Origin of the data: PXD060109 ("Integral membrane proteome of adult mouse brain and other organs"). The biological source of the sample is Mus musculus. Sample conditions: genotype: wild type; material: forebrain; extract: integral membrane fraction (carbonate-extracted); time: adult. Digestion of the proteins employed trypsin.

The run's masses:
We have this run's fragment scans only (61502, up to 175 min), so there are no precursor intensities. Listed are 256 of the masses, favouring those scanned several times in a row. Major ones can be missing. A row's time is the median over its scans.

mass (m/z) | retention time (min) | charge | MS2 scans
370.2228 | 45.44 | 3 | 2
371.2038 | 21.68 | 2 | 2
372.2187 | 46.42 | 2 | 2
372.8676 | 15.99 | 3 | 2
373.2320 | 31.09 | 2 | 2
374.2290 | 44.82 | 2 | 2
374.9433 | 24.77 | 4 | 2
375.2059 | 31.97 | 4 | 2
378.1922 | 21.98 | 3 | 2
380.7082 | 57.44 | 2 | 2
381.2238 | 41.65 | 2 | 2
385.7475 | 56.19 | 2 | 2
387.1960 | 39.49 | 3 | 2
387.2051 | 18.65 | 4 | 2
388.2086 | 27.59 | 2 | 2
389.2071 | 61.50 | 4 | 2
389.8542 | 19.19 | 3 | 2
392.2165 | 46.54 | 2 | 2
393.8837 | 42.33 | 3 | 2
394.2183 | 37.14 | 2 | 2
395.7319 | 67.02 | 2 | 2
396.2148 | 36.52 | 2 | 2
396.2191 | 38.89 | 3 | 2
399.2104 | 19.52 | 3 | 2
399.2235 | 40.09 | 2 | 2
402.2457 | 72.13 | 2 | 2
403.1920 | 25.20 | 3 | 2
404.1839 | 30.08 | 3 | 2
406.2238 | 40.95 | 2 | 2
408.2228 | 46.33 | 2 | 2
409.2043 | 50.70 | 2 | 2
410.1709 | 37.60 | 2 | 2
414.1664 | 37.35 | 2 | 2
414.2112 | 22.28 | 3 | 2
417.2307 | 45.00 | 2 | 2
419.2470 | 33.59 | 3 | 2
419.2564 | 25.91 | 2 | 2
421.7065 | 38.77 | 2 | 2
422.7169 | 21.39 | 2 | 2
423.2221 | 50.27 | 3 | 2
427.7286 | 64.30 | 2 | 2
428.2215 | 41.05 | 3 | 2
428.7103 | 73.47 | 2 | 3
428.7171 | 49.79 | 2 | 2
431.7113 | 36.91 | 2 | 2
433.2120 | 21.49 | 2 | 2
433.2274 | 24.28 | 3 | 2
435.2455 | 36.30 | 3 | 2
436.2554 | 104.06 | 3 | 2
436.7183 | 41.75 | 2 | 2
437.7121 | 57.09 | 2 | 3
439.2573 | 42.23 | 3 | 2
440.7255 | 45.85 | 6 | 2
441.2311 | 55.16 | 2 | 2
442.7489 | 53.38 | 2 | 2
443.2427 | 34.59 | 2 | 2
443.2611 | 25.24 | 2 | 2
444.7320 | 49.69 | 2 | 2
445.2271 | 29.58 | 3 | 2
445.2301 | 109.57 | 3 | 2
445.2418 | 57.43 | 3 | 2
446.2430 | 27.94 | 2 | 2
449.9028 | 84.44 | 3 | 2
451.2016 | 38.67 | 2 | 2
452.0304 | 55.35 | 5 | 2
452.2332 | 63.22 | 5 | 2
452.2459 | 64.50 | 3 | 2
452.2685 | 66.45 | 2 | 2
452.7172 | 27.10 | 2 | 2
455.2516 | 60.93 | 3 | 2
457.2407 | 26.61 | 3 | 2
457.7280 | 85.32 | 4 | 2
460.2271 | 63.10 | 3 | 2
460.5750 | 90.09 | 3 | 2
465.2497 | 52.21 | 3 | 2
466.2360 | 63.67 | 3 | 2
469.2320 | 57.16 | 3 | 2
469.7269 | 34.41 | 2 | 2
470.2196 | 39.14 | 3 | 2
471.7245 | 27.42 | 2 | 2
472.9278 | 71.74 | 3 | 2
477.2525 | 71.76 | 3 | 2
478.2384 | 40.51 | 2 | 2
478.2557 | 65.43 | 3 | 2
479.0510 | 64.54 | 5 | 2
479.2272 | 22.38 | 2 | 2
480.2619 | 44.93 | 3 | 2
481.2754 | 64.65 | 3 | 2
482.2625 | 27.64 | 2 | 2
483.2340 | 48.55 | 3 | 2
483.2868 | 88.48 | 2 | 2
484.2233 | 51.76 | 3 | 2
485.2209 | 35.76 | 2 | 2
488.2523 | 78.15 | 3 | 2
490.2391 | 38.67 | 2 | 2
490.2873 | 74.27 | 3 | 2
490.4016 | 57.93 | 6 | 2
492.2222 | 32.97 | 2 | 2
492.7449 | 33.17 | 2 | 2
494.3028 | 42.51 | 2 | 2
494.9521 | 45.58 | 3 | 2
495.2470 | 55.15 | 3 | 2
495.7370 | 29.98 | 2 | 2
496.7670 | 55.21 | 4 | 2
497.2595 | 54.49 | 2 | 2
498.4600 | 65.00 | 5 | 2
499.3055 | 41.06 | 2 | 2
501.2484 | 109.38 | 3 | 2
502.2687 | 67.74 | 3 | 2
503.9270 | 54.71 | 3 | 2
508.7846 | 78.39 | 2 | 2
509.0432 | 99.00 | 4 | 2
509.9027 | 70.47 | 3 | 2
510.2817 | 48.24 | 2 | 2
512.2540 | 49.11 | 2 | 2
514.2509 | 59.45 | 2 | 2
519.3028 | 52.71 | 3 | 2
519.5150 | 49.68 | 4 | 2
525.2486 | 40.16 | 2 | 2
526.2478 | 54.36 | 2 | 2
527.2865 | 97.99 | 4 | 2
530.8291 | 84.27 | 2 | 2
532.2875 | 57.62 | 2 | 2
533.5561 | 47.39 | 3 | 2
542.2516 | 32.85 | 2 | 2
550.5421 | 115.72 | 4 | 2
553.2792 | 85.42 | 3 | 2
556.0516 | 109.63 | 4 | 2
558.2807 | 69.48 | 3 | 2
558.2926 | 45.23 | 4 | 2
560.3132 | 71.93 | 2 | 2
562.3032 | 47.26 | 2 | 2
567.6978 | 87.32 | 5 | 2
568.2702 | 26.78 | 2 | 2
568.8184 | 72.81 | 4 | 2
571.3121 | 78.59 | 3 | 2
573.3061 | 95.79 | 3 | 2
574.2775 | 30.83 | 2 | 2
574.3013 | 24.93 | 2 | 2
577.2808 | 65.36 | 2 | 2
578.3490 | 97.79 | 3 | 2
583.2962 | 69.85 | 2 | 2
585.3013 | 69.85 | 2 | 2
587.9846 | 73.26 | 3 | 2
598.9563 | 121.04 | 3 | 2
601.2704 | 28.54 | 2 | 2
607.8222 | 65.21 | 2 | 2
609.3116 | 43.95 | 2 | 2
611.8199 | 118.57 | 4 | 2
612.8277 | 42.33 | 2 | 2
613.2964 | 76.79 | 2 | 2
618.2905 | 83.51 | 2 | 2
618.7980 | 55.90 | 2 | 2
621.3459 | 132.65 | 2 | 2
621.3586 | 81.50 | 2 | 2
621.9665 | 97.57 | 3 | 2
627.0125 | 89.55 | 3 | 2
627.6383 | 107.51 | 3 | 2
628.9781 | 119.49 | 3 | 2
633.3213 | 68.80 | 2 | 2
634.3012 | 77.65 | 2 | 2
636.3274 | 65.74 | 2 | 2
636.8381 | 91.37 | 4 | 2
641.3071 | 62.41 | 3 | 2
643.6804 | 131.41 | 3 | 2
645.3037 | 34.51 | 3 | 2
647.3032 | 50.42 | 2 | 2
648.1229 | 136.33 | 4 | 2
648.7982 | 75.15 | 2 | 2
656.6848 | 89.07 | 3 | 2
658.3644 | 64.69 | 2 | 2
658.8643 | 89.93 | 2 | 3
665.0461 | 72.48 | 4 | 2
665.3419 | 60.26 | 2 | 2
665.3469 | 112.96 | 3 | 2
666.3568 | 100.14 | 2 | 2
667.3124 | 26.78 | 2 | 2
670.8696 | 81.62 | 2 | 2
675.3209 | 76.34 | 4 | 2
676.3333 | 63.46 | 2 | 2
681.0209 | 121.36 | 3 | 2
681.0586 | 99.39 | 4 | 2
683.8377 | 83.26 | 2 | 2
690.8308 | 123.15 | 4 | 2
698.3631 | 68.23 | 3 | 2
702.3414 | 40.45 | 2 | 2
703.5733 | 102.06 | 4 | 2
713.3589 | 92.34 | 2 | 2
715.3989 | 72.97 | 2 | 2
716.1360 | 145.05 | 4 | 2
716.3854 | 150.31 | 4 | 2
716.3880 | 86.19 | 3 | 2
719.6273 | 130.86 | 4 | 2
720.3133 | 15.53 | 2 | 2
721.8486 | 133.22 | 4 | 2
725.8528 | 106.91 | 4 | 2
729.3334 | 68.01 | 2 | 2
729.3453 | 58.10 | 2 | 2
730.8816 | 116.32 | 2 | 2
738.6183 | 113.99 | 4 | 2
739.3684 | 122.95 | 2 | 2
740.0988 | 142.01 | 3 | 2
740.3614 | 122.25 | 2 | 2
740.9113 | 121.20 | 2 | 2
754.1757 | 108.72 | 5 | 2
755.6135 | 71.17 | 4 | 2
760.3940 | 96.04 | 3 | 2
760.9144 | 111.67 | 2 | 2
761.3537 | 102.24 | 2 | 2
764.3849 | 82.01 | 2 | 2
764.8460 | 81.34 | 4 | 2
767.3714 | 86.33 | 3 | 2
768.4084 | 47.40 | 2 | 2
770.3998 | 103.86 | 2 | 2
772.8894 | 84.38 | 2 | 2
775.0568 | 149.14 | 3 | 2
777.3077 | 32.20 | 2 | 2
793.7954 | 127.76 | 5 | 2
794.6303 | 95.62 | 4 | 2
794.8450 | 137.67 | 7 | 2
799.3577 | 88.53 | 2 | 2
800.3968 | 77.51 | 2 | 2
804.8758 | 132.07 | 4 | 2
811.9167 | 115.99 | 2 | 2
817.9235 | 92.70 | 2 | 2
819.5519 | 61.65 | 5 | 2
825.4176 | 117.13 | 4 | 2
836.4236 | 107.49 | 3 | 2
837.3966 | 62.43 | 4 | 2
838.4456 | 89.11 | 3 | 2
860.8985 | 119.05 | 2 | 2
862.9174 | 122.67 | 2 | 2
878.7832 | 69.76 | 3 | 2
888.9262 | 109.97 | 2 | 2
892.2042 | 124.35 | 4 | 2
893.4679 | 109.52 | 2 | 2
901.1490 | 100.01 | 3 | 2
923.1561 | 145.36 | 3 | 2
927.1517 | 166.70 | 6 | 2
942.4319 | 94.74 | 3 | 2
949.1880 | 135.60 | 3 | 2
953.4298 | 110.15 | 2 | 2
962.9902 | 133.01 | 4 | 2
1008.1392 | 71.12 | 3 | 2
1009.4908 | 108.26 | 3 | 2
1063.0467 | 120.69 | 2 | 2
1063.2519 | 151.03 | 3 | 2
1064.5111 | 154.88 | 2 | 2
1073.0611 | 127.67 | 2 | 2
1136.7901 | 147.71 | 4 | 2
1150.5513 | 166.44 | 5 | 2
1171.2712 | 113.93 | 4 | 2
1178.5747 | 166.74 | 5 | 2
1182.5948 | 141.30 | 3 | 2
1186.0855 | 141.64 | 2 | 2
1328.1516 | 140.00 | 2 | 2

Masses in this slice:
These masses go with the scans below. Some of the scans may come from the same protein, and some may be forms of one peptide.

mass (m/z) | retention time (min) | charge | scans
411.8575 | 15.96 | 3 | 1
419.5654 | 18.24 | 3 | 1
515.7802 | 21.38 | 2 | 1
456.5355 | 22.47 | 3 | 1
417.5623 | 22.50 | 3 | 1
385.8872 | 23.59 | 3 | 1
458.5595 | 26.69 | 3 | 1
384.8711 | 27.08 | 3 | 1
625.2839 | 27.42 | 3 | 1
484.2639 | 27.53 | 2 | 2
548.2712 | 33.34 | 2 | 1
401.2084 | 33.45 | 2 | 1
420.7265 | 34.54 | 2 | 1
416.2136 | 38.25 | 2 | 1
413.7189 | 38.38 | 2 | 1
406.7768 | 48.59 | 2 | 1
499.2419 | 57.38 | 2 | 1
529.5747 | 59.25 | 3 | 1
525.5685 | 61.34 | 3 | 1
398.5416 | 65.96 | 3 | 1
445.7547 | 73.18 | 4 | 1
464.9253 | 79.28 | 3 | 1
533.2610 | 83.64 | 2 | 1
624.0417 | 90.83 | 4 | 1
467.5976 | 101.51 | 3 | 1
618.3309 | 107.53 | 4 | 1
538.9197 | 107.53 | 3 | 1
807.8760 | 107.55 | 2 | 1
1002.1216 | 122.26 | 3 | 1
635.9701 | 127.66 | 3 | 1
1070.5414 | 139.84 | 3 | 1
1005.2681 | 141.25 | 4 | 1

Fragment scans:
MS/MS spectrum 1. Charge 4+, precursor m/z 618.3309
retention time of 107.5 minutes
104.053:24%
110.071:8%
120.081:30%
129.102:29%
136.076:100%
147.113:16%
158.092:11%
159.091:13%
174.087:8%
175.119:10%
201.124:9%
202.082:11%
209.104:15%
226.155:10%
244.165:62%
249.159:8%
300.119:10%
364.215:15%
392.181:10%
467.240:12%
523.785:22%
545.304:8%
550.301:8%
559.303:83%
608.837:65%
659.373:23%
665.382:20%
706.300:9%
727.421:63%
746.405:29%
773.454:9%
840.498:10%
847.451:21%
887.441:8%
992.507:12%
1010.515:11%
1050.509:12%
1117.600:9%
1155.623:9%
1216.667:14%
Fragment ions: 136.076: imm. Y | 559.303: b11++ | 608.837: b12++ | 244.165: y2 | 129.102: y1-H2O | 746.405: y8 | 104.053: imm. M | 659.373: y7 | 523.785: b10++ | 847.451: y9 | 665.382: b13++ | 147.113: y1 | 209.104: b2 | 1216.667: b12 | 992.507: y10-H2O | 467.240: b9++ | 1010.515: y10 | 300.119: int PSD | 226.155: y2-H2O | 1117.600: b11 | 110.071: imm. H | 550.301: b11-H2O++ | 249.159: y5-H2O++
Best match: AHSKPLPSDIAVIMYTSGSTGIPK (99%)
From: Fatty acid CoA ligase Acsl3 (Acsl3, Q9CZW4)

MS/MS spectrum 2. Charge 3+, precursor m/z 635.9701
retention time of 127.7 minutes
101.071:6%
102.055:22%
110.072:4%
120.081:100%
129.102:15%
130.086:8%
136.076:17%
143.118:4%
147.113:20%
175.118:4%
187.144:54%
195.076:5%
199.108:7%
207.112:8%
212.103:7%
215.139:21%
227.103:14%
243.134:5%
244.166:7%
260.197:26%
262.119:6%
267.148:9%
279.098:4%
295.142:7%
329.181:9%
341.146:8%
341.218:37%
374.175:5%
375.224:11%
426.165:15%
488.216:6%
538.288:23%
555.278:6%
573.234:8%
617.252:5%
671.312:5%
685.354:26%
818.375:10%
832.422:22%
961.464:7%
Fragment ions: 120.081: imm. F | 187.144: a2 | 685.354: y5 | 260.197: y2 | 538.288: y4 | 102.055: imm. E | 832.422: y6 | 215.139: b2 | 147.113: y1 | 136.076: imm. Y | 426.165: int FYD | 129.102: y1-H2O | 227.103: int PE | 375.224: y3 | 329.181: b3 | 267.148: int FF-CO | 573.234: int FFYD | 130.086: y1-NH3 | 341.146: int NPE | 212.103: int NP | 295.142: int FF | 199.108: int PE-CO | 961.464: y7 | 555.278: b5 | 488.216: int NPEF | 262.119: int FN | 617.252: int PEFNE | 279.098: int YD
Best match: TLNPEFNEEFFYDIK (99%)
From: Rabphilin-3A (Rph3a, P47708)

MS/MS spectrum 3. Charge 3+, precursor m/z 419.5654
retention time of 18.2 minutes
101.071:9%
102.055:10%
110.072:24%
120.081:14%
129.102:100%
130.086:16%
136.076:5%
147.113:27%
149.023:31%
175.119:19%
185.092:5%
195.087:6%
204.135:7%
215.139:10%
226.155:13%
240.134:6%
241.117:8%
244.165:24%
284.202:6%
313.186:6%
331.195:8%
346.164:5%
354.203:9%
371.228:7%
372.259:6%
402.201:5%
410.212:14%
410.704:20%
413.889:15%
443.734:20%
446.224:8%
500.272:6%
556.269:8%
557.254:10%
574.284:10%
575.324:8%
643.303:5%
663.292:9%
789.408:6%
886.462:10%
Fragment ions: 129.102: y1-H2O | 147.113: y1 | 244.165: y2 | 443.734: y8++ | 130.086: y1-NH3 | 413.889: precursor-NH3+++ | 226.155: y2-H2O | 574.284: y5 | 102.055: imm. E | 557.254: y5-NH3 | 886.462: y8 | 101.071: imm. Q | 354.203: b3-NH3 | 241.117: b2-NH3 | 446.224: y4 | 556.269: y5-H2O | 331.195: y3 | 371.228: b3 | 240.134: b2-H2O | 789.408: y7 | 313.186: y3-H2O | 500.272: y9++ | 643.303: int PSKQDS
Best match: KELPSKQDSPK (99%)
From: Protein piccolo (Pclo, Q9QYX7)

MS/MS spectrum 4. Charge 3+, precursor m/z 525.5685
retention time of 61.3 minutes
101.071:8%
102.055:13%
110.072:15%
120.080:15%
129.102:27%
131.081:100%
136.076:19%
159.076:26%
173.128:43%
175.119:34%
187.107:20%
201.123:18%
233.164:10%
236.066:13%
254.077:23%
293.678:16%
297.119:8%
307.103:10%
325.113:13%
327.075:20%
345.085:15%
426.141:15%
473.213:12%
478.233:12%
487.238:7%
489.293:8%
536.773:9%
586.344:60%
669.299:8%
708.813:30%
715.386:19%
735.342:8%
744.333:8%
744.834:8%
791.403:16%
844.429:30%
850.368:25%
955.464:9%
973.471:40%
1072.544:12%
Fragment ions: no ion series assigned
Best match: unassigned

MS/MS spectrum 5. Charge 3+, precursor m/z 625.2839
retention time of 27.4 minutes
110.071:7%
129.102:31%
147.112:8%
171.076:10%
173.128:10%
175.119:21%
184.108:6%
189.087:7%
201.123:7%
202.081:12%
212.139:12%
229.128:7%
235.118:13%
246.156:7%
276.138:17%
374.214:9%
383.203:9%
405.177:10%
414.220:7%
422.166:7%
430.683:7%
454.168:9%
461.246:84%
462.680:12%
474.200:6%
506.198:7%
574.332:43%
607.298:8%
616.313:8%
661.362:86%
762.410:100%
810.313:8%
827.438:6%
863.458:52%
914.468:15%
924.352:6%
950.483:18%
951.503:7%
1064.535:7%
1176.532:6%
Fragment ions: 762.410: y7 | 661.362: y6 | 461.246: y4 | 863.458: y8 | 574.332: y5 | 175.119: y1 | 950.483: y9 | 276.138: b2 | 202.081: int SN | 462.680: b8++ | 212.139: b2-CH4SO | 171.076: int ST-H2O | 173.128: int SI-CO | 405.177: b3 | 374.214: y3 | 454.168: b8-NH3++ | 810.313: b7 | 246.156: y2 | 1064.535: y10 | 189.087: int ST | 506.198: b9++ | 201.123: int SI | 229.128: y2-NH3 | 924.352: b8
Best match: M(ox)KEGM(ox)SNNSTTSISQAR (99%)
From: Guanine nucleotide-binding protein G(I)/G(S)/G(O) subunit gamma-4 (Gng4, P50153)

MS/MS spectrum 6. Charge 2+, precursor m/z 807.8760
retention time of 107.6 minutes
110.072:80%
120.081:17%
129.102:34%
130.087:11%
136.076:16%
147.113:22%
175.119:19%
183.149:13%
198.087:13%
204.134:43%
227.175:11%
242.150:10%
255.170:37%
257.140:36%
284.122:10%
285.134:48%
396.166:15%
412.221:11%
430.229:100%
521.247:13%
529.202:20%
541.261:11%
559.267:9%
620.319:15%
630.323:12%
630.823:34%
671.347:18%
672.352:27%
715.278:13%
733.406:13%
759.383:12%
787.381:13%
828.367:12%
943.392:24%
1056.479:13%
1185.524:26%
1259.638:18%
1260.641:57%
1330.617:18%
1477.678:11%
Fragment ions: 430.229: y4 | 110.072: imm. H | 285.134: b2 | 204.134: y2 | 257.140: a2 | 129.102: y1-H2O | 672.352: y6 | 1185.524: b9 | 943.392: b7 | 147.113: y1 | 529.202: b4 | 1330.617: y11 | 120.081: imm. F | 396.166: b3-H2O | 1056.479: b8 | 787.381: y7 | 715.278: b5 | 828.367: b6 | 541.261: y5-H2O | 1477.678: y12 | 130.087: y1-NH3 | 412.221: y4-H2O | 284.122: int PEG | 559.267: y5
Best match: HFEDWIDLEPEGK (99%)
From: Protein kinase C epsilon type (Prkce, P16054)

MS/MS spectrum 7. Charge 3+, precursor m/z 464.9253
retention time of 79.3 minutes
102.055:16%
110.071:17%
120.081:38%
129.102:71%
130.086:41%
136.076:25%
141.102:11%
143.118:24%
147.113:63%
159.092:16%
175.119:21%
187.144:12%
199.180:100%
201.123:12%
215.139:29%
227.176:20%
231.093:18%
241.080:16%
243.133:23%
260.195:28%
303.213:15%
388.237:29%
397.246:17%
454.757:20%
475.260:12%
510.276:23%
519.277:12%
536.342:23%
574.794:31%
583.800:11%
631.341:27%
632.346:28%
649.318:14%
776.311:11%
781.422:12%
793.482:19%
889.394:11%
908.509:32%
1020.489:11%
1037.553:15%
Fragment ions: no ion series assigned
Best match: no peptide assigned

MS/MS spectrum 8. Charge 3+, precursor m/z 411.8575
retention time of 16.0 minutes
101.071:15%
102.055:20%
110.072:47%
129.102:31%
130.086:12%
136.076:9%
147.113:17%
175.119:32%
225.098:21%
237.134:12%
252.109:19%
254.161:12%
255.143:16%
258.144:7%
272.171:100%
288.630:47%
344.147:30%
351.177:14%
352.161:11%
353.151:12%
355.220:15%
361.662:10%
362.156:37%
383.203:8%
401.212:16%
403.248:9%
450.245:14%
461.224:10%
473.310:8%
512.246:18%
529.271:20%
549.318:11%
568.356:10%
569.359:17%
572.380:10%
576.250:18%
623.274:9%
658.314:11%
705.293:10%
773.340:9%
Fragment ions: 272.171: y2 | 110.072: imm. H | 288.630: b5++ | 362.156: b3 | 175.119: y1 | 344.147: b3-H2O | 225.098: b2 | 102.055: imm. E | 529.271: y4 | 512.246: y4-NH3 | 576.250: b5 | 255.143: y2-NH3 | 401.212: y3 | 101.071: imm. Q | 254.161: y2-H2O | 353.151: b6++ | 237.134: int HV | 352.161: int HVD | 658.314: y5 | 705.293: b6 | 461.224: b4 | 773.340: y6 | 383.203: y3-H2O
Best match: SHHVDEQEPR (99%)
From: Rho GTPase-activating protein 39 (Arhgap39, P59281)
Looks chimeric with: GGHVVVQK, 2+, precursor 412.24. Ions: 147.113: y1 | 252.109: b3 | 351.177: b4 | 450.245: b5 | 473.310: y4

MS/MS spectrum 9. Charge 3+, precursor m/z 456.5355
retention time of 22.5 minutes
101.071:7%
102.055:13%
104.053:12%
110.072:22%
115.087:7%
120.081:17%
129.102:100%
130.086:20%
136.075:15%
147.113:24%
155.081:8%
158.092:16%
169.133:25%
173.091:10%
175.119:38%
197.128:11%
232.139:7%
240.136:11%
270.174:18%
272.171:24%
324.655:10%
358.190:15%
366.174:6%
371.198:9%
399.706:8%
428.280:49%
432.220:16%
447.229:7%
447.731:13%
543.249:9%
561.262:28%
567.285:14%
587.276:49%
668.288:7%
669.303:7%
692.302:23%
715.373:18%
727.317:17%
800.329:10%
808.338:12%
Fragment ions: 175.119: y1 | 561.262: y4 | 692.302: y5 | 158.092: y1-NH3 | 432.220: y3 | 102.055: imm. E | 104.053: imm. M | 173.091: a2 | 543.249: y4-H2O | 101.071: imm. Q
Best match: AEKM(ox)EAMEQER (80%); alternatively AEKMEAM(ox)EQER (5%)
From: Rabphilin-3A (Rph3a, P47708)

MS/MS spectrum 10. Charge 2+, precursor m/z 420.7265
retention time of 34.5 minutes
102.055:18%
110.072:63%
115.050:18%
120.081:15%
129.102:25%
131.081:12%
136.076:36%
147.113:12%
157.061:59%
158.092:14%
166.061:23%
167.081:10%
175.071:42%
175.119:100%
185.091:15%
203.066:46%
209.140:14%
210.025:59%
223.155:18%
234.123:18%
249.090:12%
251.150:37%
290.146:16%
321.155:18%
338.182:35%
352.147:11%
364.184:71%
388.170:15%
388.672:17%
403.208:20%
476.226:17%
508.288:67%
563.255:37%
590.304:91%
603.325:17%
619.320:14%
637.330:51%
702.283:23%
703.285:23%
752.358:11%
Fragment ions: 175.119: y1 | 590.304: y5 | 364.184: y6++ | 110.072: imm. H | 251.150: b2 | 223.155: a2 | 158.092: y1-NH3
Best match: LHGAWTR (90%)
From: Calpain-5 (Capn5, O08688)

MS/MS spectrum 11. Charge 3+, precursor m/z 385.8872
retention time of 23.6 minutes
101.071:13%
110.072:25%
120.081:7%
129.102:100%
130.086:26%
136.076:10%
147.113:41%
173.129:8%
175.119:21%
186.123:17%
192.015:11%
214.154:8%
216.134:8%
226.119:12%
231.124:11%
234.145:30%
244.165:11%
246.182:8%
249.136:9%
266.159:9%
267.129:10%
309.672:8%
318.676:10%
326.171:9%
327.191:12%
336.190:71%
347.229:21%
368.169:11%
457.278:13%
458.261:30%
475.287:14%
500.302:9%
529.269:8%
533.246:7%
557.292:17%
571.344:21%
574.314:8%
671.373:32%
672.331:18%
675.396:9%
Fragment ions: 129.102: y1-H2O | 147.113: y1 | 234.145: y2 | 458.261: y4-NH3 | 130.086: y1-NH3 | 110.072: imm. H | 571.344: y5-NH3 | 347.229: y3 | 475.287: y4 | 457.278: y4-H2O | 101.071: imm. Q | 266.159: b2 | 249.136: b2-NH3 | 216.134: y2-H2O
Best match: KHSQSLQLSK (99%)
From: Dyslexia-associated protein KIAA0319-like protein (Kiaa0319l, Q8K135)

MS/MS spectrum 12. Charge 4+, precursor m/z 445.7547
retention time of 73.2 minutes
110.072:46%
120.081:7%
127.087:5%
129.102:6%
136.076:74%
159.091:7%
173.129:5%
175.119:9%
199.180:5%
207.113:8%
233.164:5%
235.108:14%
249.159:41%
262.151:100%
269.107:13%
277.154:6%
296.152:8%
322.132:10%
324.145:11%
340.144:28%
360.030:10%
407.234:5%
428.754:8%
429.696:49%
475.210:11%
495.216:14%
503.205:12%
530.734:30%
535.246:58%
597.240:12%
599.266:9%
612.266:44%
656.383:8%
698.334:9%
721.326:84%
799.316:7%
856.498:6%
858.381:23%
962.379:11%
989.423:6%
Fragment ions: 599.266: b5 | 698.334: b6 | 656.383: y5 | 428.754: y7++ | 129.102: y1-H2O | 856.498: y7
Best match: KPEDEVLISIQQRPK (90%)
From: Calpain-5 (Capn5, O08688)

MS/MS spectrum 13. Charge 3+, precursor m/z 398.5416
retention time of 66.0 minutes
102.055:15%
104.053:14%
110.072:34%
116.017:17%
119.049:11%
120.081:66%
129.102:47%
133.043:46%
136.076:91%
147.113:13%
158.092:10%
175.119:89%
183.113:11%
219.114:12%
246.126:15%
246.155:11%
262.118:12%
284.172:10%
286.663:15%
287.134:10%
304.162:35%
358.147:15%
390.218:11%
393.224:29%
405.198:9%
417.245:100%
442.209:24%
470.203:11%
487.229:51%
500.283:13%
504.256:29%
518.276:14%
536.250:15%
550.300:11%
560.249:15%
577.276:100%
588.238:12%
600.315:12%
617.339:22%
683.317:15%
Fragment ions: 577.276: y4 | 417.245: y3 | 175.119: y1 | 120.081: imm. F | 487.229: b4-NH3 | 133.043: imm. C(cam) | 304.162: y2 | 504.256: b4 | 617.339: b5 | 102.055: imm. E | 560.249: y4-NH3 | 262.118: int NF | 600.315: b5-NH3 | 390.218: b3 | 158.092: y1-NH3 | 287.134: y2-NH3
Best match: KNFNIC(cam)LER (99%)
From: Rabphilin-3A (Rph3a, P47708)

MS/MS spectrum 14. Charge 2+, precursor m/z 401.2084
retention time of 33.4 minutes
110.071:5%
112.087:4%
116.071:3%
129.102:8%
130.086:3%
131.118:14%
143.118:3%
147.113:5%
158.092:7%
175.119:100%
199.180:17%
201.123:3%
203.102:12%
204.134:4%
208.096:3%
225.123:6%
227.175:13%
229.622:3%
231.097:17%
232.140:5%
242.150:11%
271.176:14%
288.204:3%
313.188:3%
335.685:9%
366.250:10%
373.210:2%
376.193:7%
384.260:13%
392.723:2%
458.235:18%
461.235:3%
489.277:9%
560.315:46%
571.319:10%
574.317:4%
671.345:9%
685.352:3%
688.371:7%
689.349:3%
Fragment ions: 175.119: y1 | 458.235: y4 | 231.097: b2 | 203.102: a2 | 571.319: y5 | 158.092: y1-NH3 | 232.140: y2 | 112.087: imm. R-NH3 | 229.622: y4++
Best match: TELPEGR (95%)
From: Calpain-5 (Capn5, O08688) (or a close relative)

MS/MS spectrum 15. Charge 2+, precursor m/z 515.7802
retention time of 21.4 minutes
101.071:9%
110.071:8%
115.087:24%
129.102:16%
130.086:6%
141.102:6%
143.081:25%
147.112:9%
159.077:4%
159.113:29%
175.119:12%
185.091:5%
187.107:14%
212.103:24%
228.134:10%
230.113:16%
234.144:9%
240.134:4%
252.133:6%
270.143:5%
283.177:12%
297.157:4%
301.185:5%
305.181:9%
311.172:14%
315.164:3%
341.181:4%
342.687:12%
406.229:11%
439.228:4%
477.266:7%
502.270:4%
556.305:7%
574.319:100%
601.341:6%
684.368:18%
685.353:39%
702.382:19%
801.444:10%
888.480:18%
Fragment ions: 574.319: y6 | 685.353: y7-NH3 | 159.113: int SV-CO | 143.081: b2 | 115.087: a2 | 212.103: b3-H2O | 702.382: y7 | 684.368: y7-H2O | 888.480: y9 | 129.102: y1-H2O | 230.113: b3 | 311.172: b4-H2O | 187.107: int SV | 342.687: y7-H2O++ | 406.229: y4 | 801.444: y8 | 228.134: int VQ | 234.144: y2 | 305.181: y3 | 101.071: imm. Q | 147.112: y1 | 477.266: y5 | 556.305: y6-H2O | 252.133: int PAT-H2O | 130.086: y1-NH3 | 270.143: int PAT | 341.181: int PATA | 159.077: int AS | 439.228: b5-H2O | 297.157: int QPA | 315.164: int SVQ
Best match: AASVQPATASK (99%)
From: Protein piccolo (Pclo, Q9QYX7)

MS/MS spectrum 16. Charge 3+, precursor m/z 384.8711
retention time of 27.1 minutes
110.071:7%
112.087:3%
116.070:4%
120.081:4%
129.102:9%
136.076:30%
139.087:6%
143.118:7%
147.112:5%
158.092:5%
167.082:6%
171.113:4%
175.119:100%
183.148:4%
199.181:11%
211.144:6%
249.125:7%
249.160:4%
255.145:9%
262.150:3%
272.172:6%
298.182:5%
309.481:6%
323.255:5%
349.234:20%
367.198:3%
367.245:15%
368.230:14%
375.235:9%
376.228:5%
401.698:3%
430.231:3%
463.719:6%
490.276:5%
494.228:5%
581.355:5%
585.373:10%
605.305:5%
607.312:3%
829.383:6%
Fragment ions: 199.181: a2 | 129.102: y1-H2O | 110.071: imm. H | 309.481: y10+++ | 829.383: y9 | 463.719: y10++ | 147.112: y1
Best match: ILPGGSAEHSGK (90%)
From: Protein piccolo (Pclo, Q9QYX7)

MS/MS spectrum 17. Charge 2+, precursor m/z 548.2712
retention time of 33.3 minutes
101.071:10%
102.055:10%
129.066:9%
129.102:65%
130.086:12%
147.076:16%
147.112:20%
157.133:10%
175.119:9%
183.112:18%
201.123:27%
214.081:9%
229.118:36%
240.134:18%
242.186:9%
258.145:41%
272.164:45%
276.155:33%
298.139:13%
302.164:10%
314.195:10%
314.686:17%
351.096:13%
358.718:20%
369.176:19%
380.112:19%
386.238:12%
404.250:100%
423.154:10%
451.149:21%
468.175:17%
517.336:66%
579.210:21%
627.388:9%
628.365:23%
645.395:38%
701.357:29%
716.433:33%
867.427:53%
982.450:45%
Fragment ions: no ion series assigned
Best match: no confident match

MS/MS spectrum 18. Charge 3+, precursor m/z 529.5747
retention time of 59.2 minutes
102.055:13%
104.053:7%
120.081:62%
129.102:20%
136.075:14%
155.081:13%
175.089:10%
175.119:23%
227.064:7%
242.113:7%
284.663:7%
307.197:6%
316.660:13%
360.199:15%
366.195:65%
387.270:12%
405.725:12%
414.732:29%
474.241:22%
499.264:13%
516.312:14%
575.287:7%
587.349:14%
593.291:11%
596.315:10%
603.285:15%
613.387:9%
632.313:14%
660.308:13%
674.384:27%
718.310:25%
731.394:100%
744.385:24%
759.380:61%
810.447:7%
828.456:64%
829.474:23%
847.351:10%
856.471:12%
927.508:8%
Fragment ions: 120.081: imm. F | 718.310: y6 | 175.119: y1 | 474.241: y4 | 360.199: y3 | 603.285: y5 | 102.055: imm. E | 593.291: b5 | 847.351: y7 | 575.287: b5-H2O
Best match: TKTDFFEDENGQR (99%)
From: Fatty acid CoA ligase Acsl3 (Acsl3, Q9CZW4)
Looks chimeric with: VGGREPYPGSAEVIR, 3+, precursor 529.61. Ions: 387.270: y3 | 499.264: b5 | 516.312: y4 | 587.349: y5 | 596.315: b6 | 674.384: y6 | 759.380: b7 | 828.456: y8

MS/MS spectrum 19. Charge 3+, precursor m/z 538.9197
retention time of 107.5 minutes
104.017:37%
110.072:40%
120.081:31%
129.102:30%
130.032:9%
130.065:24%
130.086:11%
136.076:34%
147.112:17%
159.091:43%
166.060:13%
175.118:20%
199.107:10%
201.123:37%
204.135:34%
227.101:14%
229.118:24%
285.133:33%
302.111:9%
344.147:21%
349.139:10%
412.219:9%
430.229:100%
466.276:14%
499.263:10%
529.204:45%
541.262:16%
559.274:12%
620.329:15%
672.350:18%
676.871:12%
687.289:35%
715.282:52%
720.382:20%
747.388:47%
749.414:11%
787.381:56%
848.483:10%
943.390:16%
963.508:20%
Same neutral mass as scan 6, in a different charge state and at about the same time. Shared peaks include that scan's b5, b7, y1, y2, y4, y5, y6 and y7.
Fragment ions: 430.229: y4 | 787.381: y7 | 715.282: b5 | 529.204: b4 | 159.091: imm. W | 110.072: imm. H | 201.123: int ID-CO | 687.289: a5 | 204.135: y2 | 285.133: b2 | 120.081: imm. F | 129.102: y1-H2O | 229.118: int ID | 672.350: y6 | 147.112: y1 | 943.390: b7 | 541.262: y5-H2O | 227.101: int EP | 559.274: y5 | 130.086: y1-NH3 | 349.139: b5-H2O++ | 199.107: int EP-CO | 302.111: int DW | 412.219: y4-H2O
Best match: HFEDWIDLEPEGK (99%)
From: Protein kinase C epsilon type (Prkce, P16054)

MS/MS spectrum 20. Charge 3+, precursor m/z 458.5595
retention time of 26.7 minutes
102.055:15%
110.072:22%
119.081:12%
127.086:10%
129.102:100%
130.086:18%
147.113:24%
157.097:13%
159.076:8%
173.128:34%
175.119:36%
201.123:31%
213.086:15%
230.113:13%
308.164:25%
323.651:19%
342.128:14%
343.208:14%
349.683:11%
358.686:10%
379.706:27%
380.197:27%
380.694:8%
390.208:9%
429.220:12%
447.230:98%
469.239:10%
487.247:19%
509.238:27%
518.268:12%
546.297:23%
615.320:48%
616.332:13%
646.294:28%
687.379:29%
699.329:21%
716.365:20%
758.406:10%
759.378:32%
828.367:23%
Fragment ions: 447.230: y4 | 175.119: y1 | 828.367: b7 | 546.297: y5 | 699.329: b6 | 487.247: b4 | 102.055: imm. E | 342.128: int PDE | 429.220: y4-H2O | 469.239: b4-H2O | 390.208: y3
Best match: KQETPDEVGSQR (99%)
From: Protein kinase C epsilon type (Prkce, P16054)

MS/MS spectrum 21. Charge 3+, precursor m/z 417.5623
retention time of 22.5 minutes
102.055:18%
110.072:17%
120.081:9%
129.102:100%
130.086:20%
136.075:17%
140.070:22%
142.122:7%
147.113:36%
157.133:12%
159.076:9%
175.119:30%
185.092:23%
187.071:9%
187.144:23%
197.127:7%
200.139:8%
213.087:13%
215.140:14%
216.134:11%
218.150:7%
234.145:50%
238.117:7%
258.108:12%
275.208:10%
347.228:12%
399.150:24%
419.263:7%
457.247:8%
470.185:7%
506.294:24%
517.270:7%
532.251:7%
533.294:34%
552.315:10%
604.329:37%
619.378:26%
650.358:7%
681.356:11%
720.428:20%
Fragment ions: 129.102: y1-H2O | 147.113: y1 | 130.086: y1-NH3 | 102.055: imm. E | 136.075: imm. Y | 681.356: y5 | 552.315: y4 | 275.208: y2 | 200.139: b2 | 517.270: y8-H2O++
Best match: AKEQIENYKK (99%)
From: Alpha-(1,6)-fucosyltransferase (Fut8, Q9WTS2)

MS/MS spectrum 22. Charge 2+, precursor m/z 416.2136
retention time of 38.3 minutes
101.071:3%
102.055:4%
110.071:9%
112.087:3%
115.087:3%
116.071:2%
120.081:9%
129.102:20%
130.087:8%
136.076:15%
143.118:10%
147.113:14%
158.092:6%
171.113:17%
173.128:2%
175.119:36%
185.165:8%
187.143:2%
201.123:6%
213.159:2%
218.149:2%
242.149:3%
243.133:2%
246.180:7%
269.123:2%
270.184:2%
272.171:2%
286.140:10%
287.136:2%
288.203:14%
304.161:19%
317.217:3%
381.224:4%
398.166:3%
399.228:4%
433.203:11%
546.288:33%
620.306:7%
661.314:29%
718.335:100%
Fragment ions: 718.335: y6 | 175.119: y1 | 546.288: y4 | 661.314: y5 | 304.161: y2 | 171.113: b2 | 433.203: y3 | 286.140: b3 | 143.118: a2 | 158.092: y1-NH3 | 102.055: imm. E | 112.087: imm. R-NH3 | 287.136: y2-NH3 | 243.133: int IE
Best match: IGDIEER (99%)
From: Rabphilin-3A (Rph3a, P47708)

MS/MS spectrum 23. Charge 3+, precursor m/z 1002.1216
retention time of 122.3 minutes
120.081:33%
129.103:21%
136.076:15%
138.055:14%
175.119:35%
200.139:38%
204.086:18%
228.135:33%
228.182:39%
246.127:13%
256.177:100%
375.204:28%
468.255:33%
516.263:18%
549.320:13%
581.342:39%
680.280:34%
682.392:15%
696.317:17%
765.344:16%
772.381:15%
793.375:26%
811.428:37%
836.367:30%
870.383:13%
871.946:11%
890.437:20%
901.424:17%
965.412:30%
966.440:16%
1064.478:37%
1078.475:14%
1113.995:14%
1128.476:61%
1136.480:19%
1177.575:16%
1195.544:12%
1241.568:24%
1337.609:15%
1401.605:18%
Fragment ions: 256.177: b2 | 1128.476: y8 | 581.342: b5 | 228.182: a2 | 1064.478: y8-CH4SO | 811.428: b7 | 175.119: y1 | 120.081: b2-NH3++ | 468.255: b4 | 836.367: y6 | 965.412: y7 | 793.375: b14-H2O++ | 1241.568: y9 | 1401.605: y10 | 696.317: b12++ | 765.344: y5 | 136.076: imm. Y | 682.392: b6
Best match: RVPDITEC(triox)KEGDVLC(cam)IYEAEM(ox)QWR (65%); alternatively RVPDITEC(triox)KEGDVLC(cam)IYEAEMQW(ox)R (20%)
From: NADH dehydrogenase [ubiquinone] 1 beta subcomplex subunit 10 (Ndufb10, Q9DCS9)

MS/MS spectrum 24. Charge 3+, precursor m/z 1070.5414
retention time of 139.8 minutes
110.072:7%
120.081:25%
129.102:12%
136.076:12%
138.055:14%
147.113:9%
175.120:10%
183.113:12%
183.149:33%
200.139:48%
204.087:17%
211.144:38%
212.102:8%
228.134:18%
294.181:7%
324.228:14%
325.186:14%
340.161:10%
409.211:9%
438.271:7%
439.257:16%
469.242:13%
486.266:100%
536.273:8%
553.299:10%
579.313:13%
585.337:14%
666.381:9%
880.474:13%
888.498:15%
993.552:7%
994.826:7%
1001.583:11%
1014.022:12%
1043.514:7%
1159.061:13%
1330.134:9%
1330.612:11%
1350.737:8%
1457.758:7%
Fragment ions: 486.266: y4 | 200.139: a2 | 211.144: int LP | 183.149: int LP-CO | 120.081: imm. F | 228.134: b2 | 439.257: int PLID | 888.498: y8 | 325.186: b3 | 585.337: y5 | 324.228: int LPL | 469.242: y4-NH3 | 1159.061: y20++ | 136.076: imm. Y | 129.102: y1-H2O | 1001.583: y9 | 340.161: int PNQ | 553.299: int PLIDN | 666.381: b6 | 147.113: y1 | 1330.134: y23++ | 212.102: int PN | 1350.737: y12 | 994.826: y26+++ | 110.072: imm. H | 1043.514: y18++ | 438.271: b4
Best match: NLPLIDNIC(cam)AYANSYHSYVIGFVVPNQK (90%)
From: Fatty acid CoA ligase Acsl3 (Acsl3, Q9CZW4)

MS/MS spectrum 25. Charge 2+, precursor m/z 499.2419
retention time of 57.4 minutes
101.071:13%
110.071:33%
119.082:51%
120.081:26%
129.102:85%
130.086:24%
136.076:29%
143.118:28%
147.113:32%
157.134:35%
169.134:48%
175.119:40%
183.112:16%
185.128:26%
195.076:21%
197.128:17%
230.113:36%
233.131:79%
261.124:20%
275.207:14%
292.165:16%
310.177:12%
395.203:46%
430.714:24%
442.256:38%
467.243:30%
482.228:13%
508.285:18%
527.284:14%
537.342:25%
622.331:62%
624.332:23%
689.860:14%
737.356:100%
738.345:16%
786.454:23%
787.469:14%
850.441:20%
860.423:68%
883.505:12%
Fragment ions: 737.356: y6 | 233.131: a2 | 622.331: y5 | 395.203: y3 | 175.119: y1 | 467.243: precursor-CH4SO++ | 136.076: imm. Y | 261.124: b2 | 850.441: y7 | 508.285: y4 | 197.128: b2-CH4SO
Best match: M(ox)LDNLGYR (99%)
From: Alpha-adducin (Add1, Q9QYC0) (or a close relative)

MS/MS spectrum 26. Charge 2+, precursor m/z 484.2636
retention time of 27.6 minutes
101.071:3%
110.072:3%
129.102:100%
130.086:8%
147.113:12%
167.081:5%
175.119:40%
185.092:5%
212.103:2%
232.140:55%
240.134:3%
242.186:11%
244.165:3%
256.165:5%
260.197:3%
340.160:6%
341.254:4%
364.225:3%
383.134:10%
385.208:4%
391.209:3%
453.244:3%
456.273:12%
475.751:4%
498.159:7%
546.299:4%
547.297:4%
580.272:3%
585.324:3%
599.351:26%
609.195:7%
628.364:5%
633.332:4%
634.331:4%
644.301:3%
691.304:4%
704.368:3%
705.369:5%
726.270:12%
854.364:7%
Fragment ions: 129.102: y1-H2O | 599.351: y5 | 147.113: y1 | 242.186: y2-H2O | 130.086: y1-NH3 | 691.304: b6-NH3 | 475.751: precursor-NH3++ | 260.197: y2 | 580.272: b5 | 101.071: imm. Q | 364.225: y6++
Best match: (pyro)-QEKPNQIK (99%)
From: Fatty acid CoA ligase Acsl3 (Acsl3, Q9CZW4)

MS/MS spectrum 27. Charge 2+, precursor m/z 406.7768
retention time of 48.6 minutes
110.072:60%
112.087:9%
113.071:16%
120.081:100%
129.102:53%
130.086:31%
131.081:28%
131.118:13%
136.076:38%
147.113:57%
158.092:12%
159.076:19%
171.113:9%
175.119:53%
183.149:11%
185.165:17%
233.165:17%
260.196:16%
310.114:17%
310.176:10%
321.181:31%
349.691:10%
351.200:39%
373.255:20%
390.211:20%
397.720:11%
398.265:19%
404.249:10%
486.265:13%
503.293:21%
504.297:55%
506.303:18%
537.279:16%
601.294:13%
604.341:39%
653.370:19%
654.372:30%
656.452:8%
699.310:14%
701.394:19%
Fragment ions: 175.119: y1 | 398.265: precursor-NH3++ | 158.092: y1-NH3 | 112.087: imm. R-NH3 | 656.452: y6
Best match: RILALAR (85%)
From: Protein kinase C epsilon type (Prkce, P16054) (or a close relative)
Looks chimeric with: LPTISQR, 2+, precursor 407.74. Ions: 390.211: y3 | 503.293: y4 | 604.341: y5 | 701.394: y6

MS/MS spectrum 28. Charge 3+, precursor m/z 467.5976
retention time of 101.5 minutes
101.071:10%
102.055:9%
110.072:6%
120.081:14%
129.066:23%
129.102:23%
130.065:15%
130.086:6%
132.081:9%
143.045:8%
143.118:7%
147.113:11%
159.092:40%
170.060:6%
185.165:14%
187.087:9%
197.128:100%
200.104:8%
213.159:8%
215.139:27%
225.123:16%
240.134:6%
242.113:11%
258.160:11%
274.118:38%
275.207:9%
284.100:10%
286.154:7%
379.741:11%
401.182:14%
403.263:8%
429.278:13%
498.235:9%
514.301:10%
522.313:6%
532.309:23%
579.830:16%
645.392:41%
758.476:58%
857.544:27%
Fragment ions: 758.476: y6 | 645.392: y5 | 159.092: imm. W | 215.139: a2 | 857.544: y7 | 129.102: y1-H2O | 532.309: y4 | 225.123: b2-H2O | 579.830: y9++ | 401.182: int DWV | 185.165: int VL-CO | 429.278: y7++ | 147.113: y1 | 258.160: int WV-CO | 379.741: y6++ | 514.301: y4-H2O | 101.071: imm. Q | 275.207: y2 | 102.055: a1 | 213.159: int VL | 403.263: y3 | 286.154: int WV | 130.086: y1-NH3 | 522.313: y8++
Best match: EIDWVLLEQKK (99%)
From: Protein kinase C epsilon type (Prkce, P16054)

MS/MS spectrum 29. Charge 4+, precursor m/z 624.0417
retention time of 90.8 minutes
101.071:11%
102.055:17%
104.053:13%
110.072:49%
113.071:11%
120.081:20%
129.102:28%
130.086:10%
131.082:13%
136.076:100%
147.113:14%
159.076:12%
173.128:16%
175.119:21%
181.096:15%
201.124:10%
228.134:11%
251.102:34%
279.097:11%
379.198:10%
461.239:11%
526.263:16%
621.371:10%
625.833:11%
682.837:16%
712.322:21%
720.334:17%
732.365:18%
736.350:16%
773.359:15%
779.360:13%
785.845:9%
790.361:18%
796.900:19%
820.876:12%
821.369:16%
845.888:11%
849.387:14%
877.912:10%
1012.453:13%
Fragment ions: 136.076: imm. Y | 110.072: imm. H | 712.322: y6 | 175.119: y1 | 102.055: imm. E | 526.263: y4 | 849.387: y7 | 131.082: a2 | 1012.453: y8 | 820.876: y14++ | 159.076: b2
Best match: GTESLDHLAGLSHYYHADTSYR (90%)
From: Protein piccolo (Pclo, Q9QYX7)

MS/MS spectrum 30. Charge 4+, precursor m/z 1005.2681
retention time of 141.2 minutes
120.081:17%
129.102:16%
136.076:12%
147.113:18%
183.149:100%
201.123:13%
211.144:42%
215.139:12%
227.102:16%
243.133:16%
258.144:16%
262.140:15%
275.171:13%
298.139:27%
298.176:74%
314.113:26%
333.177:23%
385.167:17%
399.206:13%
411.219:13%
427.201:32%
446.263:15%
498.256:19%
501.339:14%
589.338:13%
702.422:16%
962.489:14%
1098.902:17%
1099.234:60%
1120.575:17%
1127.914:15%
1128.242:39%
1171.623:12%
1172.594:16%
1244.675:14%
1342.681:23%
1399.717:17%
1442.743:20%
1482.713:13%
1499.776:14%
Fragment ions: 298.176: int PIS | 1099.234: y29+++ isotope | 1128.242: y30+++ isotope | 427.201: b4 | 298.139: int PEA | 314.113: b3 | 1342.681: y23++ | 1442.743: y25++ | 498.256: int PEALS | 147.113: y1 | 1098.902: y29+++ | 129.102: y1-H2O | 258.144: y2-NH3 | 1127.914: y30+++ | 501.339: y4 | 1244.675: y10 | 275.171: y2 | 399.206: a4 | 136.076: imm. Y
Best match: C(pyrocam)GLLPISPEALSLGDVAYHDYHGILVDEEEKILIQK (40%)
From: Alpha-adducin (Add1, Q9QYC0), if the peptide is right

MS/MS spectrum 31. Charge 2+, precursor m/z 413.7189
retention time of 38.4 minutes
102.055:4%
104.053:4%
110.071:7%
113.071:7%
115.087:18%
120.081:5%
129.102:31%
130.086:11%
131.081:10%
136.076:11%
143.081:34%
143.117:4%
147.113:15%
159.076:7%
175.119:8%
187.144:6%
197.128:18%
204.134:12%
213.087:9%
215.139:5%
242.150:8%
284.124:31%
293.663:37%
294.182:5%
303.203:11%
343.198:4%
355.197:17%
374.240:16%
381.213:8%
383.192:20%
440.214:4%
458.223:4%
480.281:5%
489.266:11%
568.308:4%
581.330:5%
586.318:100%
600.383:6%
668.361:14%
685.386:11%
Fragment ions: 129.102: y1-H2O | 147.113: y1 | 668.361: y6 | 130.086: y1-NH3 | 131.081: a2 | 381.213: y3 | 159.076: b2 | 120.081: imm. F | 480.281: y4 | 581.330: y5 | 294.182: y2
Best match: GTSTVSFK (99%)
From: Exocyst complex component 2 (Exoc2, Q9D4H1)
Looks chimeric with: AAVPDAVGK, 2+, precursor 414.23. Ions: 143.081: b2 | 204.134: y2 | 242.150: b3 | 303.203: y3 | 374.240: y4 | 489.266: y5 | 586.318: y6 | 685.386: y7

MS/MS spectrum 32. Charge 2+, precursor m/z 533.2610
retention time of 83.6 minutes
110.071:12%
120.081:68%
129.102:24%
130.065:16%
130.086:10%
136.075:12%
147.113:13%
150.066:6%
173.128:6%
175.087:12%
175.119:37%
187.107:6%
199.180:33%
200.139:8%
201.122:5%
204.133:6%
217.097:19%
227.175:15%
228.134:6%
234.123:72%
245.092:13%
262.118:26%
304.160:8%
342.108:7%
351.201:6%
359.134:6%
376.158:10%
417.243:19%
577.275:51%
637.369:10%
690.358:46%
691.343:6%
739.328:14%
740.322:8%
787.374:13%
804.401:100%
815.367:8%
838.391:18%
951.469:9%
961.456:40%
Against scan 13, this peptide measures about 128.10 Da lighter. The peaks in common include that scan's y1, y2, y3 and y4. Moved by the same mass: scan 13's b3 to 262.118 (b2 here), b4 to 376.158 (b3 here).
Fragment ions: 804.401: y6 | 234.123: a2 | 120.081: imm. F | 577.275: y4 | 690.358: y5 | 175.119: y1 | 262.118: b2 | 417.243: y3 | 787.374: y6-NH3 | 245.092: b2-NH3 | 376.158: b3 | 951.469: y7 | 200.139: int NI-CO | 304.160: y2 | 228.134: int NI | 359.134: b3-NH3
Best match: NFNIC(cam)LER (99%)
From: Rabphilin-3A (Rph3a, P47708)

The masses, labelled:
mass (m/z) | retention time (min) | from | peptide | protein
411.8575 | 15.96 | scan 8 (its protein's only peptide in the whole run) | SHHVDEQEPR | Arhgap39 (rests on one peptide)
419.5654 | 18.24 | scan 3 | KELPSKQDSPK | Pclo
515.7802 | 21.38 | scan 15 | AASVQPATASK | Pclo
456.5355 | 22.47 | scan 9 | AEKM(ox)EAMEQER (site uncertain) | Rph3a
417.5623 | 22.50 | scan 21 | AKEQIENYKK | Fut8
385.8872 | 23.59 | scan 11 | KHSQSLQLSK | Kiaa0319l
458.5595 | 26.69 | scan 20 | KQETPDEVGSQR | Prkce
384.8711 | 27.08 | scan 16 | ILPGGSAEHSGK | Pclo
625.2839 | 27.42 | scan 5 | M(ox)KEGM(ox)SNNSTTSISQAR | Gng4
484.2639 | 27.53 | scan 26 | (pyro)-QEKPNQIK | Acsl3
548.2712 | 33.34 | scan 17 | unknown | -
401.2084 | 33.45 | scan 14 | TELPEGR | Capn5 (or a close relative)
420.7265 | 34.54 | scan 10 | LHGAWTR | Capn5
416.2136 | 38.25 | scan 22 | IGDIEER | Rph3a
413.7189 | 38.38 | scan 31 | GTSTVSFK | Exoc2
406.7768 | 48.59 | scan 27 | RILALAR | Prkce (or a close relative)
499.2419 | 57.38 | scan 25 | M(ox)LDNLGYR | Add1 (or a close relative)
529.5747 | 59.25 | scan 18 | TKTDFFEDENGQR | Acsl3
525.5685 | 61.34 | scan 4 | unknown | -
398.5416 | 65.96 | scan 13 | KNFNIC(cam)LER | Rph3a
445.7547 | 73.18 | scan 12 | KPEDEVLISIQQRPK | Capn5
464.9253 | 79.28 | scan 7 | unknown | -
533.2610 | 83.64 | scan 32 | NFNIC(cam)LER | Rph3a
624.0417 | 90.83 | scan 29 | GTESLDHLAGLSHYYHADTSYR | Pclo
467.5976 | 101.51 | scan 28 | EIDWVLLEQKK | Prkce
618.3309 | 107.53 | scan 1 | AHSKPLPSDIAVIMYTSGSTGIPK | Acsl3
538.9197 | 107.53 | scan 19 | HFEDWIDLEPEGK | Prkce
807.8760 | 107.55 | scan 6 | HFEDWIDLEPEGK | Prkce
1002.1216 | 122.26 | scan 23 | RVPDITEC(triox)KEGDVLC(cam)IYEAEM(ox)QWR (site uncertain) | Ndufb10
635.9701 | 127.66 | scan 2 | TLNPEFNEEFFYDIK | Rph3a
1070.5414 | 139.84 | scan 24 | NLPLIDNIC(cam)AYANSYHSYVIGFVVPNQK | Acsl3
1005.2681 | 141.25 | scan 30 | C(pyrocam)GLLPISPEALSLGDVAYHDYHGILVDEEEKILIQK (only a guess) | Add1, if the peptide is right

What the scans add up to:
- Scans 1, 18, 24 and 26: 4 peptides of Fatty acid CoA ligase Acsl3 (Acsl3, Q9CZW4). These scans cover residues 49-56, 272-295, 546-558 and 603-630 of its 720 residues.
- Scans 2, 9, 13, 22 and 32: 5 peptides of Rabphilin-3A (Rph3a, P47708). These scans cover residues 61-71, 497-505, 532-538 and 599-613 of its 681 residues.
- Scans 3, 15, 16 and 29: 4 peptides of Protein piccolo (Pclo, Q9QYX7). These scans cover residues 606-616, 628-638, 4063-4084 and 4465-4476 of its 5068 residues.
- Scans 6, 19, 20, 27 and 28: 4 peptides of Protein kinase C epsilon type (Prkce, P16054). These scans cover residues 112-124, 225-236, 458-464 and 670-680 of its 737 residues. 1 of the peptides could also come from a close relative.
- Scans 10, 12 and 14: 3 peptides of Calpain-5 (Capn5, O08688). These scans cover residues 359-365, 396-410 and 461-467 of its 640 residues. 1 of the peptides could also come from a close relative.